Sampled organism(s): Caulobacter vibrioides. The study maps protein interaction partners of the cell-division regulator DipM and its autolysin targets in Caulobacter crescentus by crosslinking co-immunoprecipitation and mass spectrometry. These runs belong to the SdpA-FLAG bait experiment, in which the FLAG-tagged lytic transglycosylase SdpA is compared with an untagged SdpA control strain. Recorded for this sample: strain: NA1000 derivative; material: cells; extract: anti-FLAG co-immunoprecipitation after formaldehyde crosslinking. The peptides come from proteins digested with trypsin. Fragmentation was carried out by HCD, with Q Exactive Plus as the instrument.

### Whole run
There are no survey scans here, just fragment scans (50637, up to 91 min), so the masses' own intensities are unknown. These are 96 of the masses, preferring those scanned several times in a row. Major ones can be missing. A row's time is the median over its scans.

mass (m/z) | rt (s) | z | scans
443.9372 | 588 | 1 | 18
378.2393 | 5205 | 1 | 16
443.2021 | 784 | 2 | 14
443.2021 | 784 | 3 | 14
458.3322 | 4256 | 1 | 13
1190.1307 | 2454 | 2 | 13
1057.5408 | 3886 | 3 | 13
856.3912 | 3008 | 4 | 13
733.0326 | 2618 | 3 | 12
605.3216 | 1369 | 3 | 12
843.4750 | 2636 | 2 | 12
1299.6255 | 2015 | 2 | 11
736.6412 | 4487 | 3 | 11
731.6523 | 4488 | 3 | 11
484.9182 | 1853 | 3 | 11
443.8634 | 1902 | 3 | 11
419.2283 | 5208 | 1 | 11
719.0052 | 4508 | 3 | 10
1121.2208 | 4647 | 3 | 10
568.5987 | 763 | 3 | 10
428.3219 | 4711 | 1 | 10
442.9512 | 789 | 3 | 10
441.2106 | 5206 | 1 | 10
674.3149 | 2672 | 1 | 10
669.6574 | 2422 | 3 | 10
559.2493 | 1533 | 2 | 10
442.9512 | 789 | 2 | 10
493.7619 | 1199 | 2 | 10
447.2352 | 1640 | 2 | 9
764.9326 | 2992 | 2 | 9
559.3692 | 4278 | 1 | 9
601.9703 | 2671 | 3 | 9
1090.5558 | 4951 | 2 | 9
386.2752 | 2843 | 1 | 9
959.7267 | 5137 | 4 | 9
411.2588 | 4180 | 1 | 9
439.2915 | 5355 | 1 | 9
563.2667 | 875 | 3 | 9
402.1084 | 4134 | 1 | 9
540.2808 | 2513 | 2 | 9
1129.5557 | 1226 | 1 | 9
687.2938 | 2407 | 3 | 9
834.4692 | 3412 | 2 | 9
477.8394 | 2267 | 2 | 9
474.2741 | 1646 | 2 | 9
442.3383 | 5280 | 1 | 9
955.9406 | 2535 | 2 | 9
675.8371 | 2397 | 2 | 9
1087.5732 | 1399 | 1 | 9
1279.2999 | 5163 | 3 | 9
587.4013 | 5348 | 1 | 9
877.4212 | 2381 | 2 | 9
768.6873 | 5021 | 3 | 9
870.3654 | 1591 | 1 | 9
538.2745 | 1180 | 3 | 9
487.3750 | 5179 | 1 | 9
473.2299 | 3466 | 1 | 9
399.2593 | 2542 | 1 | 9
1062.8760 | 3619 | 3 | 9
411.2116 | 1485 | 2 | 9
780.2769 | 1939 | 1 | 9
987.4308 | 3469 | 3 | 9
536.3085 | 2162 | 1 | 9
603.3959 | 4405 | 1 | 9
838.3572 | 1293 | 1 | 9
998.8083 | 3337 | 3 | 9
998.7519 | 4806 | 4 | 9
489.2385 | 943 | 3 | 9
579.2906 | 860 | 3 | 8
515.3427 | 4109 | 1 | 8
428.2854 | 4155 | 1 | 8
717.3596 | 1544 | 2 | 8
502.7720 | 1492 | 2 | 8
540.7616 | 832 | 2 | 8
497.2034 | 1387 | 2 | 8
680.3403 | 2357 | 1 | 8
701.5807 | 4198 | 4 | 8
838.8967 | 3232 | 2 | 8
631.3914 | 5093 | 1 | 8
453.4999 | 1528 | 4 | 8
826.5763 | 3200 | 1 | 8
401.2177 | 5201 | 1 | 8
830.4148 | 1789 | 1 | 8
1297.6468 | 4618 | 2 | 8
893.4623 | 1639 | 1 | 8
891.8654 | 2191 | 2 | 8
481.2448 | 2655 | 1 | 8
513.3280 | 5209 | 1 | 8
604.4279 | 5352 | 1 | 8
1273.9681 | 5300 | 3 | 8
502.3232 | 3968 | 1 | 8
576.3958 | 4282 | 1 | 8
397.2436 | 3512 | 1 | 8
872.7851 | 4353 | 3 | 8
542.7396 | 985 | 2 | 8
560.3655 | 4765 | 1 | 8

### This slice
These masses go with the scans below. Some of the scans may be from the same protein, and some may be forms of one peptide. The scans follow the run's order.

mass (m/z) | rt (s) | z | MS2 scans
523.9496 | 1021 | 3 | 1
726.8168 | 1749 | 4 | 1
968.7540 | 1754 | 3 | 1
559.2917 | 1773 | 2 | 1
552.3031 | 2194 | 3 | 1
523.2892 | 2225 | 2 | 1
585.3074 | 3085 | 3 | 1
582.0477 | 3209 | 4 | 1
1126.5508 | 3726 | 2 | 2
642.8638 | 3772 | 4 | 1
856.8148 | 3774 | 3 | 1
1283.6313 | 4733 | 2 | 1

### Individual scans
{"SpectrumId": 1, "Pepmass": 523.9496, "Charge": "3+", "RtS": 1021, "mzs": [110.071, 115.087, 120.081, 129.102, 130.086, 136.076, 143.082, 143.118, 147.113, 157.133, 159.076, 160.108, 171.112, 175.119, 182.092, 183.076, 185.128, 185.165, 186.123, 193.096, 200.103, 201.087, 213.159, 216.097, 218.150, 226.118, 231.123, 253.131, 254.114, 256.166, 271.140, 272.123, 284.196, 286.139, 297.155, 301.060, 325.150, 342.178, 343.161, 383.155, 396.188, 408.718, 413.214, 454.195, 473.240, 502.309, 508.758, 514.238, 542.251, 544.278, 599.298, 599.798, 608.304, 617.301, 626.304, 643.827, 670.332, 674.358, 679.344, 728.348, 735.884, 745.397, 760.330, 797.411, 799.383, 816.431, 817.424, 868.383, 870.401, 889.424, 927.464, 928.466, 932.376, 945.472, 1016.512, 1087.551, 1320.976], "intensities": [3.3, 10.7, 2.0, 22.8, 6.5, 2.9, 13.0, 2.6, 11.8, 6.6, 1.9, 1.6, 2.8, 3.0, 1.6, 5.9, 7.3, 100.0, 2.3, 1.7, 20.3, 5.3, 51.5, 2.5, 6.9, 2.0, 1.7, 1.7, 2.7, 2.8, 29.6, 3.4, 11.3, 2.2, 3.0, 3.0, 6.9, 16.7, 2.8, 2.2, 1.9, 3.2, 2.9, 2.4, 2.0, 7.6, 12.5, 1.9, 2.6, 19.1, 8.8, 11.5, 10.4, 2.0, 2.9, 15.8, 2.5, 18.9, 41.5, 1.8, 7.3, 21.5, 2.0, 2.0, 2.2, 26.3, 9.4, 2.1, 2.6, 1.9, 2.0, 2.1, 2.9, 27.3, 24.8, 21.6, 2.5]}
Peaks accounted for:
| m/z | ion |
|---|---|
| 147.113 | y1 +K |
| 218.150 | y2 +A |
| 502.309 | y5 +RGA |
| 674.358 | y7 +GD |
| 745.397 | y8 +A |
| 816.431 | y9 +A |
| 408.718 | y9++ |
| 945.472 | y10 +E |
| 473.240 | y10++ |
| 1016.512 | y11 +A |
| 508.758 | y11++ |
| 1087.551 | y12 +A |
| 544.278 | y12++ |
| 608.304 | y13++ +Q |
| 643.827 | y14++ +A |
| 679.344 | y15++ +A |
| 735.884 | y16++ +L |
| 213.159 | b2 +VL |
| 284.196 | b3 +A |
| 129.102 | y1-H2O |
| 130.086 | y1-NH3 |
| 927.464 | y10-H2O |
| 599.298 | y13-H2O++ |
| 599.798 | y13-NH3++ |
| 670.332 | y15-H2O++ |
| 185.165 | a2 |
| 115.087 | AA-CO internal |
| 143.082 | AA internal |
| 157.133 | LA-CO internal |
| 183.076 | AE-H2O internal |
| 185.128 | LA internal |
| 200.103 | AQ internal |
| 201.087 | AE internal |
| 254.114 | AAE-H2O internal |
| 256.166 | LAA internal |
| 271.140 | AAQ internal |
| 272.123 | AAE internal |
| 342.178 | AAQA internal |
| 343.161 | AAEA internal |
| 928.466 | y10-H2O 13C |
Ranked matches:
  VLAAQAAEAAGDRGAAK - confident, 99%
Protein: HemY domain membrane protein (CCNA_00073, A0A0H3C3P8)

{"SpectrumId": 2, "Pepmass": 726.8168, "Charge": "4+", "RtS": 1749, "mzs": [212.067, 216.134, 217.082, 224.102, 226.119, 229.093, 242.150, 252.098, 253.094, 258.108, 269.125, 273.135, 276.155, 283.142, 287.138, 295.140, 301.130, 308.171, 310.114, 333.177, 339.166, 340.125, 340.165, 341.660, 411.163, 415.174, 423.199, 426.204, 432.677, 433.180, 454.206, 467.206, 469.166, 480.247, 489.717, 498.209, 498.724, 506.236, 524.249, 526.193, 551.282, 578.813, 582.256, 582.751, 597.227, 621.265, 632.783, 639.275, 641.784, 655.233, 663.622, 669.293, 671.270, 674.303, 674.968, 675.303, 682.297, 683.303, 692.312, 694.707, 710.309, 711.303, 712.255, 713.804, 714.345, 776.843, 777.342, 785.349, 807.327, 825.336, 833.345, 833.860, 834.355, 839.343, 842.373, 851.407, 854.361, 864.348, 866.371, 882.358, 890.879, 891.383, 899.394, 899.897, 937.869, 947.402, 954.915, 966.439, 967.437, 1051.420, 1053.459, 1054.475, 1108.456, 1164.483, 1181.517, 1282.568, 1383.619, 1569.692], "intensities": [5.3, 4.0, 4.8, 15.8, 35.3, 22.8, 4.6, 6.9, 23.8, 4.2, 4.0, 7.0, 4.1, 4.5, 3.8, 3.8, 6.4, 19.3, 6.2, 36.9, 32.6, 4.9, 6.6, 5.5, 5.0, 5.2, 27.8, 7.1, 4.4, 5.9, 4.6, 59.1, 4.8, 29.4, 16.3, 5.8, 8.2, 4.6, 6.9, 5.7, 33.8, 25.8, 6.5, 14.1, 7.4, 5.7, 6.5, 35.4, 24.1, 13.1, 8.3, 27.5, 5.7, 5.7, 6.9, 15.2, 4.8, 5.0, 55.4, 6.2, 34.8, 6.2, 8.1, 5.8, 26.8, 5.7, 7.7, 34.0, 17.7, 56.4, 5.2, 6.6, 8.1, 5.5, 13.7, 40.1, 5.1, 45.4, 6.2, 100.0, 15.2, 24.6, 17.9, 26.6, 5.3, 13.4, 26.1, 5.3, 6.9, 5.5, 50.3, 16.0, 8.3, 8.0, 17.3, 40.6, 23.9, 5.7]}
Peaks accounted for:
| m/z | ion |
|---|---|
| 276.155 | y2 +EK |
| 333.177 | y3 +G |
| 480.247 | y4 +F |
| 551.282 | y5 +A |
| 714.345 | y6 +Y |
| 851.407 | y7 +H |
| 426.204 | y7++ |
| 966.439 | y8 +D |
| 1053.459 | y9 +S |
| 1181.517 | y10 +Q |
| 1282.568 | y11 +T |
| 641.784 | y11++ |
| 1383.619 | y12 +T |
| 692.312 | y12++ |
| 1569.692 | y13 +W |
| 785.349 | y13++ |
| 842.373 | y14++ +N |
| 899.394 | y15++ +N |
| 674.968 | y17+++ +PQ |
| 866.371 | y23+++ |
| 308.171 | b3 +LGH |
| 423.199 | b4 +D |
| 524.249 | b5 +T |
| 639.275 | b6 +D |
| 710.309 | b7 +A |
| 825.336 | b8 +D |
| 882.358 | b9 +G |
| 1164.483 | y10-NH3 |
| 582.256 | y10-H2O++ |
| 582.751 | y10-NH3++ |
| 632.783 | y11-H2O++ |
| 683.303 | y12-H2O++ |
| 776.843 | y13-NH3++ |
| 833.860 | y14-NH3++ |
| 890.879 | y15-NH3++ |
| 954.915 | y16-NH3++ |
| 506.236 | b5-H2O |
| 621.265 | b6-H2O |
| 807.327 | b8-H2O |
| 864.348 | b9-H2O |
| 432.677 | b9-H2O++ |
| 854.361 | a9 |
| 217.082 | DT internal |
| 226.119 | PQ internal |
| 229.093 | NN internal |
| 253.094 | HD internal |
| 273.135 | NW-CO internal |
| 283.142 | GPQ internal |
| 301.130 | NW internal |
| 310.114 | GHD internal |
| 340.125 | SDH internal |
| 411.163 | GHDT internal |
| 415.174 | NNW internal |
| 454.206 | PQNN internal |
| 469.166 | HDTD internal |
| 675.303 | y17+++ 13C |
| 777.342 | y13-NH3++ 13C |
| 834.355 | y14-NH3++ 13C |
| 891.383 | y15-NH3++ 13C |
| 899.897 | y15++ 13C |
Ranked matches:
  LGHDTDADGPQNNWTTQSDHYAFGEK - confident, 99%
Protein: Aminopeptidase (CCNA_02588, A0A0H3CB14)

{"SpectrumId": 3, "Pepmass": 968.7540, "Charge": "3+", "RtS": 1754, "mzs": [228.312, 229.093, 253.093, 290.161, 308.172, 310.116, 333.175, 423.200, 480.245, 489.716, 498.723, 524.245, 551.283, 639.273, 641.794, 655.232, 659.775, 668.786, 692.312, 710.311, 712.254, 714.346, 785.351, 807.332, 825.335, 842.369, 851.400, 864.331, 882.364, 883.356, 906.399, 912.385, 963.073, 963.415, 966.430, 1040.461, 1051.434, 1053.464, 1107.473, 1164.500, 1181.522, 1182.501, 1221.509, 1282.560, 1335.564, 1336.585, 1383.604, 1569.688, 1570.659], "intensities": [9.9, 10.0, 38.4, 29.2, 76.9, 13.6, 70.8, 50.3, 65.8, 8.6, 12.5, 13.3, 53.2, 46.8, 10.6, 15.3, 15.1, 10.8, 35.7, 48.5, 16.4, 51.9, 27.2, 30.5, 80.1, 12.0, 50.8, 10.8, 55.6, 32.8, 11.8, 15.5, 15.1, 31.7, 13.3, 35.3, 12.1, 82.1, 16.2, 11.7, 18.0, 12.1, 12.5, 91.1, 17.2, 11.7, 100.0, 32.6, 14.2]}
The same neutral mass as scan 2, in a different charge state and at about the same time. The peaks in common include scan 2's y10, y11, y11++, y12, y12++, y13, y13++ and y14++.
Peaks accounted for:
| m/z | ion |
|---|---|
| 333.175 | y3 +GEK |
| 480.245 | y4 +F |
| 551.283 | y5 +A |
| 714.346 | y6 +Y |
| 851.400 | y7 +H |
| 966.430 | y8 +D |
| 1053.464 | y9 +S |
| 1181.522 | y10 +Q |
| 1282.560 | y11 +T |
| 641.794 | y11++ |
| 1383.604 | y12 +T |
| 692.312 | y12++ |
| 1569.688 | y13 +W |
| 785.351 | y13++ |
| 842.369 | y14++ +N |
| 963.415 | y16++ +QN |
| 1040.461 | y18++ +GP |
| 308.172 | b3 +LGH |
| 423.200 | b4 +D |
| 524.245 | b5 +T |
| 639.273 | b6 +D |
| 710.311 | b7 +A |
| 825.335 | b8 +D |
| 882.364 | b9 +G |
| 1107.473 | b11 +PQ |
| 1221.509 | b12 +N |
| 1335.564 | b13 +N |
| 1164.500 | y10-NH3 |
| 1182.501 | y21-NH3++ |
| 290.161 | b3-H2O |
| 807.332 | b8-H2O |
| 659.775 | b13-NH3++ |
| 963.073 | precursor-NH3+++ |
| 229.093 | NN internal |
| 253.093 | HD internal |
| 310.116 | GHD internal |
Ranked matches:
  LGHDTDADGPQNNWTTQSDHYAFGEK - confident, 99%
Protein: Aminopeptidase (CCNA_02588, A0A0H3CB14)

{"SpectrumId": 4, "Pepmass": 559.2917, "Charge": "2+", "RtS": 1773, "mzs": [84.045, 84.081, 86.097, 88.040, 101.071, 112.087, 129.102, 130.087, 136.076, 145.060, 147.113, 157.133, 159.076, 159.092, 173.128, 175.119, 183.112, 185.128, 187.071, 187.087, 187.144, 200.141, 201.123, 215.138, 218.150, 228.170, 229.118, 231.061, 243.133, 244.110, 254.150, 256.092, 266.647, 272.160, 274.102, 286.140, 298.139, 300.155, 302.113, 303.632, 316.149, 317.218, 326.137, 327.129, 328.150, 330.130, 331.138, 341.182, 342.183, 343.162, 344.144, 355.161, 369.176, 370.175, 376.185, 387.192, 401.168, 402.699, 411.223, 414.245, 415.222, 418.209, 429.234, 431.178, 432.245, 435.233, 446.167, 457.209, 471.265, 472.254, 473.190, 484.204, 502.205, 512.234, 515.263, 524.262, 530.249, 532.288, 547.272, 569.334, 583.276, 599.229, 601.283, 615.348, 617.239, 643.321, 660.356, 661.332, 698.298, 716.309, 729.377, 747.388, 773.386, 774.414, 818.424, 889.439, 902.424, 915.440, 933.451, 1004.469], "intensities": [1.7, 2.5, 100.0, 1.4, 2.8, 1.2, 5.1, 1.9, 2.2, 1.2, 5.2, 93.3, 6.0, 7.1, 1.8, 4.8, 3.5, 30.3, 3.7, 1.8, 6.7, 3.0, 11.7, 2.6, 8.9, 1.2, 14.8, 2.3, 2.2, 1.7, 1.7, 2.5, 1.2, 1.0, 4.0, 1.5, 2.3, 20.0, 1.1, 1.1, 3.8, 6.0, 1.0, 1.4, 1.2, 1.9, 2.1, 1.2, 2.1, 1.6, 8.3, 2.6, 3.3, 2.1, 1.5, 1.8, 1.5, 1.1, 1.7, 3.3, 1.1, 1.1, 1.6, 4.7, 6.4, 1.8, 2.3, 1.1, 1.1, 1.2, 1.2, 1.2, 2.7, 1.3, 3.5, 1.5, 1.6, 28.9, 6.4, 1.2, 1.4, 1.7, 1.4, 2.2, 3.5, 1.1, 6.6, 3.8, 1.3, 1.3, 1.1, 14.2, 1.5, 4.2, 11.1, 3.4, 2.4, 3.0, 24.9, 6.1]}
Peaks accounted for:
| m/z | ion |
|---|---|
| 147.113 | y1 +K |
| 218.150 | y2 +A |
| 317.218 | y3 +V |
| 432.245 | y4 +D |
| 547.272 | y5 +D |
| 660.356 | y6 +L |
| 747.388 | y7 +S |
| 818.424 | y8 +A |
| 933.451 | y9 +D |
| 185.128 | b2 +AL |
| 300.155 | b3 +D |
| 129.102 | y1-H2O |
| 130.087 | y1-NH3 |
| 200.141 | y2-H2O |
| 201.123 | y2-NH3 |
| 415.222 | y4-NH3 |
| 530.249 | y5-NH3 |
| 729.377 | y7-H2O |
| 915.440 | y9-H2O |
| 515.263 | y10-NH3++ |
| 157.133 | a2 |
| 272.160 | a3 |
| 159.076 | AS internal |
| 187.071 | DA internal |
| 229.118 | LD internal |
| 231.061 | DD internal |
| 256.092 | DAS-H2O internal |
| 274.102 | DAS internal |
| 286.140 | DVA internal |
| 298.139 | SLD-H2O internal |
| 316.149 | SLD internal |
| 330.130 | DDV internal |
| 344.144 | LDD internal |
| 401.168 | DDVA internal |
| 431.178 | SLDD internal |
| 84.081 | immonium K-NH3 |
| 86.097 | immonium L/I |
| 88.040 | immonium D |
Ranked matches:
  ALDASLDDVAK - confident, 99%
Protein: Aminopeptidase (CCNA_02588, A0A0H3CB14)

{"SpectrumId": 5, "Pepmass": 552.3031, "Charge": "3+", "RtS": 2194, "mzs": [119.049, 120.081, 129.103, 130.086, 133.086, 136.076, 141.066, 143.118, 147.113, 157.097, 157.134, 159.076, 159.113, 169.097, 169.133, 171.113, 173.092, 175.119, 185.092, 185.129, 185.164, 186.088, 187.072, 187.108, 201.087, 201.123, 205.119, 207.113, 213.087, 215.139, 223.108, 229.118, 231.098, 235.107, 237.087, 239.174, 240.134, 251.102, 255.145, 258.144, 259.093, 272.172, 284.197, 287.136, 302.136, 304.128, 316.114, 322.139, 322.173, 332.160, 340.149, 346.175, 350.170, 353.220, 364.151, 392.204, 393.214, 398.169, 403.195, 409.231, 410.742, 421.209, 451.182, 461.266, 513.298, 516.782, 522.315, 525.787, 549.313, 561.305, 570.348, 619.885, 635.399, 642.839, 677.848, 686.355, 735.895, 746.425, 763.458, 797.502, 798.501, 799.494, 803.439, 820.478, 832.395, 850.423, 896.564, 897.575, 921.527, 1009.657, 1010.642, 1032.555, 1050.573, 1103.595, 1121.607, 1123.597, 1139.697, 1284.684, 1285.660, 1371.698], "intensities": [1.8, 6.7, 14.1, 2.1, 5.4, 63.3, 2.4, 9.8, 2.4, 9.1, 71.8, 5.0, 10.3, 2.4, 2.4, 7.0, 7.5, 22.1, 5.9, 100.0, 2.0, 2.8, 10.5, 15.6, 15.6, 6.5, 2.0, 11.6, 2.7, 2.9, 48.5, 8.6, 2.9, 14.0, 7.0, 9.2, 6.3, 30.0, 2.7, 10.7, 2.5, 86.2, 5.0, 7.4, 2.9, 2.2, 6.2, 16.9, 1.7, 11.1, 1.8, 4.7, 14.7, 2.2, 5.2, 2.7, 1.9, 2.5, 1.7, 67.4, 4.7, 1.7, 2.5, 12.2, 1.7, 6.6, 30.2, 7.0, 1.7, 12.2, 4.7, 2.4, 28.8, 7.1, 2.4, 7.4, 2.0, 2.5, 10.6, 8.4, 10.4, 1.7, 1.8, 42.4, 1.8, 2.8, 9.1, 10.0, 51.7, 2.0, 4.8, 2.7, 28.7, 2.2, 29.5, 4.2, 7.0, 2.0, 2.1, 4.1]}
Peaks accounted for:
| m/z | ion |
|---|---|
| 175.119 | y1 +R |
| 272.172 | y2 +P |
| 409.231 | y3 +H |
| 205.119 | y3++ |
| 522.315 | y4 +I |
| 635.399 | y5 +L |
| 763.458 | y6 +Q |
| 820.478 | y7 +G |
| 410.742 | y7++ |
| 921.527 | y8 +T |
| 461.266 | y8++ |
| 1050.573 | y9 +E |
| 525.787 | y9++ |
| 1121.607 | y10 +A |
| 561.305 | y10++ |
| 642.839 | y11++ +Y |
| 1371.698 | y12 +S |
| 686.355 | y12++ |
| 735.895 | y13++ +V |
| 185.129 | b2 +LA |
| 284.197 | b3 +V |
| 255.145 | y2-NH3 |
| 392.204 | y3-NH3 |
| 746.425 | y6-NH3 |
| 1032.555 | y9-H2O |
| 516.782 | y9-H2O++ |
| 1103.595 | y10-H2O |
| 677.848 | y12-NH3++ |
| 353.220 | b4-H2O |
| 157.134 | a2 |
| 141.066 | TG-H2O internal |
| 143.118 | AV-CO internal |
| 159.076 | TG internal |
| 159.113 | VS-CO internal |
| 169.097 | VS-H2O internal |
| 171.113 | AV internal |
| 173.092 | AE-CO internal |
| 186.088 | GQ internal |
| 187.108 | VS internal |
| 201.087 | AE internal |
| 207.113 | YA-CO internal |
| 213.087 | ET-H2O internal |
| 223.108 | SY-CO internal |
| 231.098 | ET internal |
| 235.107 | YA internal |
| 240.134 | AVS-H2O internal |
| 251.102 | SY internal |
| 258.144 | AVS internal |
| 287.136 | TGQ internal |
| 302.136 | AET internal |
| 304.128 | SYA-H2O internal |
| 322.139 | SYA internal |
| 332.160 | VSY-H2O internal |
| 350.170 | VSY internal |
| 364.151 | YAE internal |
| 421.209 | AVSY internal |
| 451.182 | SYAE internal |
| 136.076 | immonium Y |
Ranked matches:
  LAVSYAETGQLIHPR - confident, 99%
Protein: HemY domain membrane protein (CCNA_00073, A0A0H3C3P8)

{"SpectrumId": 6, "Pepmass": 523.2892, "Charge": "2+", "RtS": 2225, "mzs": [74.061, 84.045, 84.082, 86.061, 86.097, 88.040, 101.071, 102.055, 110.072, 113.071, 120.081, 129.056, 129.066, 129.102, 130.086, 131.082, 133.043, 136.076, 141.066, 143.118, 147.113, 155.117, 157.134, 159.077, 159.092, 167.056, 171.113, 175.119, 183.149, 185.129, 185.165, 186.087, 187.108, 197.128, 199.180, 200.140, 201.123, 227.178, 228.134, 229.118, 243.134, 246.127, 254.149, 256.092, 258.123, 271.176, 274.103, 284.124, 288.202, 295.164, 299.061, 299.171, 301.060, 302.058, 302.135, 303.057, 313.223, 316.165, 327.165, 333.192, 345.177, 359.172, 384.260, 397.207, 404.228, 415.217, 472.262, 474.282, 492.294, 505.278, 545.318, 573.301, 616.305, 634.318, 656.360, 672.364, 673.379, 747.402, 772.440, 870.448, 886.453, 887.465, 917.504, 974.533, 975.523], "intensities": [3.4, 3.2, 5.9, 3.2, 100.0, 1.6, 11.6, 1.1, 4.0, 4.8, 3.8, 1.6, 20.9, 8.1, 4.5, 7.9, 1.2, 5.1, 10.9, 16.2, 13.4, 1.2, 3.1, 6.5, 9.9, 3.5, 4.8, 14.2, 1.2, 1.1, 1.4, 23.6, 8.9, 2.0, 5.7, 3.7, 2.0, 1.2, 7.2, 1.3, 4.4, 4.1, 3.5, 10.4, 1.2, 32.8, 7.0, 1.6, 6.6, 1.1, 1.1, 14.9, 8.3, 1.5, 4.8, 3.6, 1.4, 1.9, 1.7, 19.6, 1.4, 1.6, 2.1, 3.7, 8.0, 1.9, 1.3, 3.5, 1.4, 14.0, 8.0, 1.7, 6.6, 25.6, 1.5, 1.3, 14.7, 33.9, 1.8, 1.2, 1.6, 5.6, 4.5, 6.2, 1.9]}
Peaks accounted for:
| m/z | ion |
|---|---|
| 147.113 | y1 +K |
| 333.192 | y2 +W |
| 404.228 | y3 +A |
| 505.278 | y4 +T |
| 634.318 | y5 +E |
| 747.402 | y6 +I |
| 917.504 | y8 +GL |
| 974.533 | y9 +G |
| 129.066 | b2 +AG |
| 186.087 | b3 +G |
| 299.171 | b4 +L |
| 129.102 | y1-H2O |
| 130.086 | y1-NH3 |
| 316.165 | y2-NH3 |
| 616.305 | y5-H2O |
| 101.071 | a2 |
| 271.176 | a4 |
| 143.118 | GL-CO internal |
| 171.113 | GL internal |
| 199.180 | LI-CO internal |
| 227.178 | LI internal |
| 228.134 | GGL internal |
| 243.134 | IE internal |
| 258.123 | AW internal |
| 284.124 | ETA-H2O internal |
| 302.135 | ETA internal |
| 359.172 | TAW internal |
| 415.217 | IETA internal |
| 74.061 | immonium T |
| 84.045 | immonium E-H2O |
| 84.082 | immonium K-NH3 |
| 86.097 | immonium L/I |
| 102.055 | immonium E |
| 159.092 | immonium W |
Ranked matches:
  AGGLIETAWK - confident, 99%
Protein: HemY domain membrane protein (CCNA_00073, A0A0H3C3P8)
Apparently also in the isolation window: GTDVQAWIR [z=2] - b2 159.077, y1 175.119, b3 274.103, y2 288.202, y3 474.282, y4 545.318, y5 673.379

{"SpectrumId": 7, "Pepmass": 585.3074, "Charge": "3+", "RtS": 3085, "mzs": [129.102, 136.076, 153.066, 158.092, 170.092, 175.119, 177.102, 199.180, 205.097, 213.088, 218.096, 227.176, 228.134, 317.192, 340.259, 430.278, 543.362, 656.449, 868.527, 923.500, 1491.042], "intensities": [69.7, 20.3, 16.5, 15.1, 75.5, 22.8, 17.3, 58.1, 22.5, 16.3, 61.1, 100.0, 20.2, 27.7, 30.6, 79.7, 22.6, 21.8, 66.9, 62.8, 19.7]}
Peaks accounted for:
| m/z | ion |
|---|---|
| 175.119 | y1 +R |
| 317.192 | y3 +AA |
| 430.278 | y4 +L |
| 543.362 | y5 +L |
| 656.449 | y6 +L |
| 868.527 | y8 +PD |
| 205.097 | b2 +FG |
| 158.092 | y1-NH3 |
| 177.102 | a2 |
| 340.259 | LLL internal |
Ranked matches:
  FGVEMHNAPDLLLAAR - probable, 90%
Protein: ornithine decarboxylase (CCNA_00365, A0A0H3C6N1)

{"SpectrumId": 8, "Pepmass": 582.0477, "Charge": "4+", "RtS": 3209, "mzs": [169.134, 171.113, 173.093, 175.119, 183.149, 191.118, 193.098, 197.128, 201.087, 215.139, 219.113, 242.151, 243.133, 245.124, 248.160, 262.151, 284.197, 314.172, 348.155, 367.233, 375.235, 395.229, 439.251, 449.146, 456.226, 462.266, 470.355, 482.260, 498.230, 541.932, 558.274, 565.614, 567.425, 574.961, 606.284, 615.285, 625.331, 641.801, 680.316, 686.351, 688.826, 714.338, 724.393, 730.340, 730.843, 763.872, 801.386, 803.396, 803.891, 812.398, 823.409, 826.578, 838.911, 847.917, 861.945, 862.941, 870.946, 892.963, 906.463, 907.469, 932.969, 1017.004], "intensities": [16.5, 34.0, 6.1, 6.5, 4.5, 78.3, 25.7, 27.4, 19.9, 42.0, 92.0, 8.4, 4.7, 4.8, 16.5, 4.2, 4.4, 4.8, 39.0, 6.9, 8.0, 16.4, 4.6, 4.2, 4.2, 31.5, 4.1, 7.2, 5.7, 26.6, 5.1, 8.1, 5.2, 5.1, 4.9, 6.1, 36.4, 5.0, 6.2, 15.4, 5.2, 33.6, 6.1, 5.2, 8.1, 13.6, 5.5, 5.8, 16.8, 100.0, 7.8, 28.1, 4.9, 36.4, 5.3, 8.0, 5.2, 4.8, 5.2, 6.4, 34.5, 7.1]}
Peaks accounted for:
| m/z | ion |
|---|---|
| 248.160 | y2 +TK |
| 395.229 | y3 +F |
| 482.260 | y4 +S |
| 686.351 | y6 +GF |
| 823.409 | y7 +H |
| 714.338 | y12++ |
| 763.872 | y13++ +V |
| 812.398 | y14++ +P |
| 541.932 | y14+++ |
| 847.917 | y15++ +A |
| 565.614 | y15+++ |
| 932.969 | y17++ +GL |
| 219.113 | b2 +FA |
| 348.155 | b3 +E |
| 803.396 | y14-H2O++ |
| 803.891 | y14-NH3++ |
| 838.911 | y15-H2O++ |
| 191.118 | a2 |
| 169.134 | PV-CO internal |
| 171.113 | IG internal |
| 173.093 | AE-CO internal |
| 197.128 | PV internal |
| 201.087 | AE internal |
| 215.139 | EI-CO internal |
| 242.151 | GLA internal |
| 243.133 | EI internal |
| 284.197 | IGL internal |
| 314.172 | AEI internal |
Ranked matches:
  FAEIGLAPVGDRFEHGFSFTK - confident, 99%
Protein: Aminopeptidase (CCNA_02588, A0A0H3CB14)
Apparently also in the isolation window: GYPLLDHHFTPRPGAAETAFVYSISR [z=5] - y1 175.119, y2 262.151, y3 375.235, y4 462.266, y5 625.331, y6 724.393

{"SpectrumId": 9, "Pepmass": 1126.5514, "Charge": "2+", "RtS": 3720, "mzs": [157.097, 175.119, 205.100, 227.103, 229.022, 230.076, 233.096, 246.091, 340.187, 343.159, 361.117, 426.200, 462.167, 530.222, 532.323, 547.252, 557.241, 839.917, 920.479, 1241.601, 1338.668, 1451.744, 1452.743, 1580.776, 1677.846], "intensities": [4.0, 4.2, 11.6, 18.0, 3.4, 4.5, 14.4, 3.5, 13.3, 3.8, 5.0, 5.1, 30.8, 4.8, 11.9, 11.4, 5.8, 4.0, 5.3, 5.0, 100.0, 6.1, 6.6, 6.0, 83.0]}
Peaks accounted for:
| m/z | ion |
|---|---|
| 175.119 | y1 +R |
| 532.323 | y4 +PFI |
| 920.479 | y8 |
| 1241.601 | y11 +SAY |
| 1338.668 | y12 +P |
| 1451.744 | y13 +L |
| 1580.776 | y14 +E |
| 1677.846 | y15 +P |
| 233.096 | b2 +TM |
| 462.167 | b4 +ND |
| 557.241 | b5-H2O |
| 205.100 | a2 |
| 227.103 | PE internal |
| 230.076 | ND internal |
| 246.091 | MN internal |
| 340.187 | LPE internal |
| 343.159 | NDL internal |
| 361.117 | MND internal |
| 1452.743 | y13 13C |
Ranked matches:
  TMNDLPELPSAYAESTPFIR - confident, 99%
Protein: HemY domain membrane protein (CCNA_00073, A0A0H3C3P8)

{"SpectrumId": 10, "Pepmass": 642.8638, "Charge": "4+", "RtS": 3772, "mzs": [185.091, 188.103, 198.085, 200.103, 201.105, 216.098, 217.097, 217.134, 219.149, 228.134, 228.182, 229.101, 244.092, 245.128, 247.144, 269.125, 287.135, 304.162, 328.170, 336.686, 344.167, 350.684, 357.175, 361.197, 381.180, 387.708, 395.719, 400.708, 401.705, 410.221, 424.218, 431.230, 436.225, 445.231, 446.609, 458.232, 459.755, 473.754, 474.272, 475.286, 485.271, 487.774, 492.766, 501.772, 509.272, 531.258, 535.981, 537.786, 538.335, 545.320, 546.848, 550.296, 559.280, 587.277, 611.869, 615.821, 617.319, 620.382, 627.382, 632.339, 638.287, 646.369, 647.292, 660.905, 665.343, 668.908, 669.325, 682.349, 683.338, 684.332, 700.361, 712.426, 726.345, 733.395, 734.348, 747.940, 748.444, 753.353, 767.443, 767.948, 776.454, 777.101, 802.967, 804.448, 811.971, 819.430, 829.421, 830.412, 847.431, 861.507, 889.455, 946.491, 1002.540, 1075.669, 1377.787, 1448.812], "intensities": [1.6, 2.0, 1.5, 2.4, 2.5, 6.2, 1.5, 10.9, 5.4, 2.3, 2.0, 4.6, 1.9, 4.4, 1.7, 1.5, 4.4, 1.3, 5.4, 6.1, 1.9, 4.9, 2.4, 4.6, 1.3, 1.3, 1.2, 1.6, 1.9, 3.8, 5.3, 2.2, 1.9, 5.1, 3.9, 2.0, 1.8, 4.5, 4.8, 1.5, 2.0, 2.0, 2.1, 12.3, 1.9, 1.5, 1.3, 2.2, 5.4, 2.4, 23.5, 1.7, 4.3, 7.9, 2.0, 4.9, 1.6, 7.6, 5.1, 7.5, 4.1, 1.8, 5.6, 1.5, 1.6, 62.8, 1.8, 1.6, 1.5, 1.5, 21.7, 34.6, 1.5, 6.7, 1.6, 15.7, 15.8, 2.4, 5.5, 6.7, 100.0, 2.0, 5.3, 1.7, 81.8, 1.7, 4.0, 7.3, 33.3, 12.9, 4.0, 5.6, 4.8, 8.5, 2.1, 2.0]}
Peaks accounted for:
| m/z | ion |
|---|---|
| 304.162 | y2 +ER |
| 627.382 | y5 +PIL |
| 546.848 | y9++ |
| 620.382 | y10++ +F |
| 668.908 | y11++ +P |
| 712.426 | y12++ +S |
| 475.286 | y12+++ |
| 747.940 | y13++ +A |
| 776.454 | y14++ +G |
| 811.971 | y15++ +A |
| 861.507 | y16++ +V |
| 216.098 | b2 +NT |
| 458.232 | b4 +KN |
| 587.277 | b5 +E |
| 700.361 | b6 +L |
| 350.684 | b6++ |
| 847.431 | b7 +F |
| 424.218 | b7++ |
| 946.491 | b8 +V |
| 473.754 | b8++ |
| 509.272 | b9++ +A |
| 537.786 | b10++ +G |
| 665.343 | b13++ +ASP |
| 287.135 | y2-NH3 |
| 1075.669 | y9-NH3 |
| 538.335 | y9-NH3++ |
| 611.869 | y10-NH3++ |
| 767.443 | y14-H2O++ |
| 802.967 | y15-H2O++ |
| 198.085 | b2-H2O |
| 682.349 | b6-H2O |
| 683.338 | b6-NH3 |
| 829.421 | b7-H2O |
| 188.103 | a2 |
| 559.280 | a5 |
| 819.430 | a7 |
| 185.091 | SP internal |
| 200.103 | AGA internal |
| 217.134 | PF-CO internal |
| 219.149 | FV-CO internal |
| 228.134 | VAG internal |
| 244.092 | NE internal |
| 245.128 | PF internal |
| 247.144 | FV internal |
| 357.175 | NEL internal |
| 485.271 | KNEL internal |
| 748.444 | y13++ 13C |
| 767.948 | y14-H2O++ 13C |
Ranked matches:
  NTKNELFVAGASPFPVLRPILER - confident, 99%
Protein: Aminopeptidase (CCNA_02588, A0A0H3CB14)

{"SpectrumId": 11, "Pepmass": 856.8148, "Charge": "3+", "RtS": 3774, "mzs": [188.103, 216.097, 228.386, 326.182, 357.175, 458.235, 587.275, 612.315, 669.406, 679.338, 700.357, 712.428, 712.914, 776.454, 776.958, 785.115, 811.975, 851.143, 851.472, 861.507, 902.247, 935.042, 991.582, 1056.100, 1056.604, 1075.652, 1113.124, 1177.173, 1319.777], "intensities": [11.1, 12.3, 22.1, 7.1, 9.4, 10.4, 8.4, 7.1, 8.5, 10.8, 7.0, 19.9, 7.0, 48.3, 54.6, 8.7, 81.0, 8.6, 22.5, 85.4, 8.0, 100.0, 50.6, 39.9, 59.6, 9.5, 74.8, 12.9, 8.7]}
The same neutral mass as scan 10, in a different charge state and at about the same time. Shared peaks include scan 10's b2, b4, b5, b6, y12++, y14++, y15++ and y16++.
Peaks accounted for:
| m/z | ion |
|---|---|
| 712.428 | y12++ |
| 776.454 | y14++ +GA |
| 811.975 | y15++ +A |
| 861.507 | y16++ +V |
| 935.042 | y17++ +F |
| 991.582 | y18++ +L |
| 1056.100 | y19++ +E |
| 1113.124 | y20++ +N |
| 1177.173 | y21++ +K |
| 785.115 | y21+++ |
| 216.097 | b2 +NT |
| 458.235 | b4 +KN |
| 587.275 | b5 +E |
| 700.357 | b6 +L |
| 1075.652 | y9-NH3 |
| 1319.777 | y11-NH3 |
| 326.182 | b3-H2O |
| 188.103 | a2 |
| 851.143 | precursor-NH3+++ |
| 357.175 | NEL internal |
| 776.958 | y14++ 13C |
| 851.472 | precursor-NH3+++ 13C |
| 1056.604 | y19++ 13C |
Ranked matches:
  NTKNELFVAGASPFPVLRPILER - probable, 90%
Protein: Aminopeptidase (CCNA_02588, A0A0H3CB14)

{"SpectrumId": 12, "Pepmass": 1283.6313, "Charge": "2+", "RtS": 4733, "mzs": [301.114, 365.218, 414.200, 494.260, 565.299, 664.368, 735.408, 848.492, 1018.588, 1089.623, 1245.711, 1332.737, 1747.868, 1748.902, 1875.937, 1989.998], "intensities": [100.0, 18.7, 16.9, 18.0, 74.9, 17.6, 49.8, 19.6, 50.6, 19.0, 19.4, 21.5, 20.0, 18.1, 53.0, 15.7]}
Peaks accounted for:
| m/z | ion |
|---|---|
| 365.218 | y3 +AFK |
| 494.260 | y4 +E |
| 565.299 | y5 +A |
| 664.368 | y6 +V |
| 735.408 | y7 +A |
| 848.492 | y8 +L |
| 1018.588 | y10 +GL |
| 1089.623 | y11 +A |
| 1245.711 | y13 +GV |
| 1332.737 | y14 +S |
| 1747.868 | y18 |
| 1875.937 | y20 +GA |
| 1989.998 | y21 +N |
| 301.114 | b3 +NGE |
| 414.200 | b4 +I |
Ranked matches:
  NGEIYNGADDNASGVAGLLAVAEAFK - confident, 99%
Protein: Aminopeptidase (CCNA_02588, A0A0H3CB14)

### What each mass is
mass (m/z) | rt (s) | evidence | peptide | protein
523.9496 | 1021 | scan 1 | VLAAQAAEAAGDRGAAK | HemY domain membrane protein (A0A0H3C3P8)
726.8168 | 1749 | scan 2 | LGHDTDADGPQNNWTTQSDHYAFGEK | Aminopeptidase (A0A0H3CB14)
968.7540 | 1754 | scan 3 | LGHDTDADGPQNNWTTQSDHYAFGEK | Aminopeptidase (A0A0H3CB14)
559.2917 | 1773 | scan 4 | ALDASLDDVAK | Aminopeptidase (A0A0H3CB14)
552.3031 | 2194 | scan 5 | LAVSYAETGQLIHPR | HemY domain membrane protein (A0A0H3C3P8)
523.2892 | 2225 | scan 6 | AGGLIETAWK | HemY domain membrane protein (A0A0H3C3P8)
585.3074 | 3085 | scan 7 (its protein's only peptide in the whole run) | FGVEMHNAPDLLLAAR | ornithine decarboxylase (A0A0H3C6N1) (rests on one peptide)
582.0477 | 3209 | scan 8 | FAEIGLAPVGDRFEHGFSFTK | Aminopeptidase (A0A0H3CB14)
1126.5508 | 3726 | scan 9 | TMNDLPELPSAYAESTPFIR | HemY domain membrane protein (A0A0H3C3P8)
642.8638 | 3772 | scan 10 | NTKNELFVAGASPFPVLRPILER | Aminopeptidase (A0A0H3CB14)
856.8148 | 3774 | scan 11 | NTKNELFVAGASPFPVLRPILER | Aminopeptidase (A0A0H3CB14)
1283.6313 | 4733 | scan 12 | NGEIYNGADDNASGVAGLLAVAEAFK | Aminopeptidase (A0A0H3CB14)

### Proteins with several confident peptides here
- Scans 1, 5, 6 and 9: 4 peptides of HemY domain membrane protein (CCNA_00073, A0A0H3C3P8). These scans cover residues 123-139, 285-294, 420-434 and 441-460 of its 511 residues.
- Scans 2, 3, 4, 8, 10, 11 and 12: 5 peptides of Aminopeptidase (CCNA_02588, A0A0H3CB14). These scans cover residues 63-83, 120-145, 194-216, 227-252 and 295-305 of its 309 residues.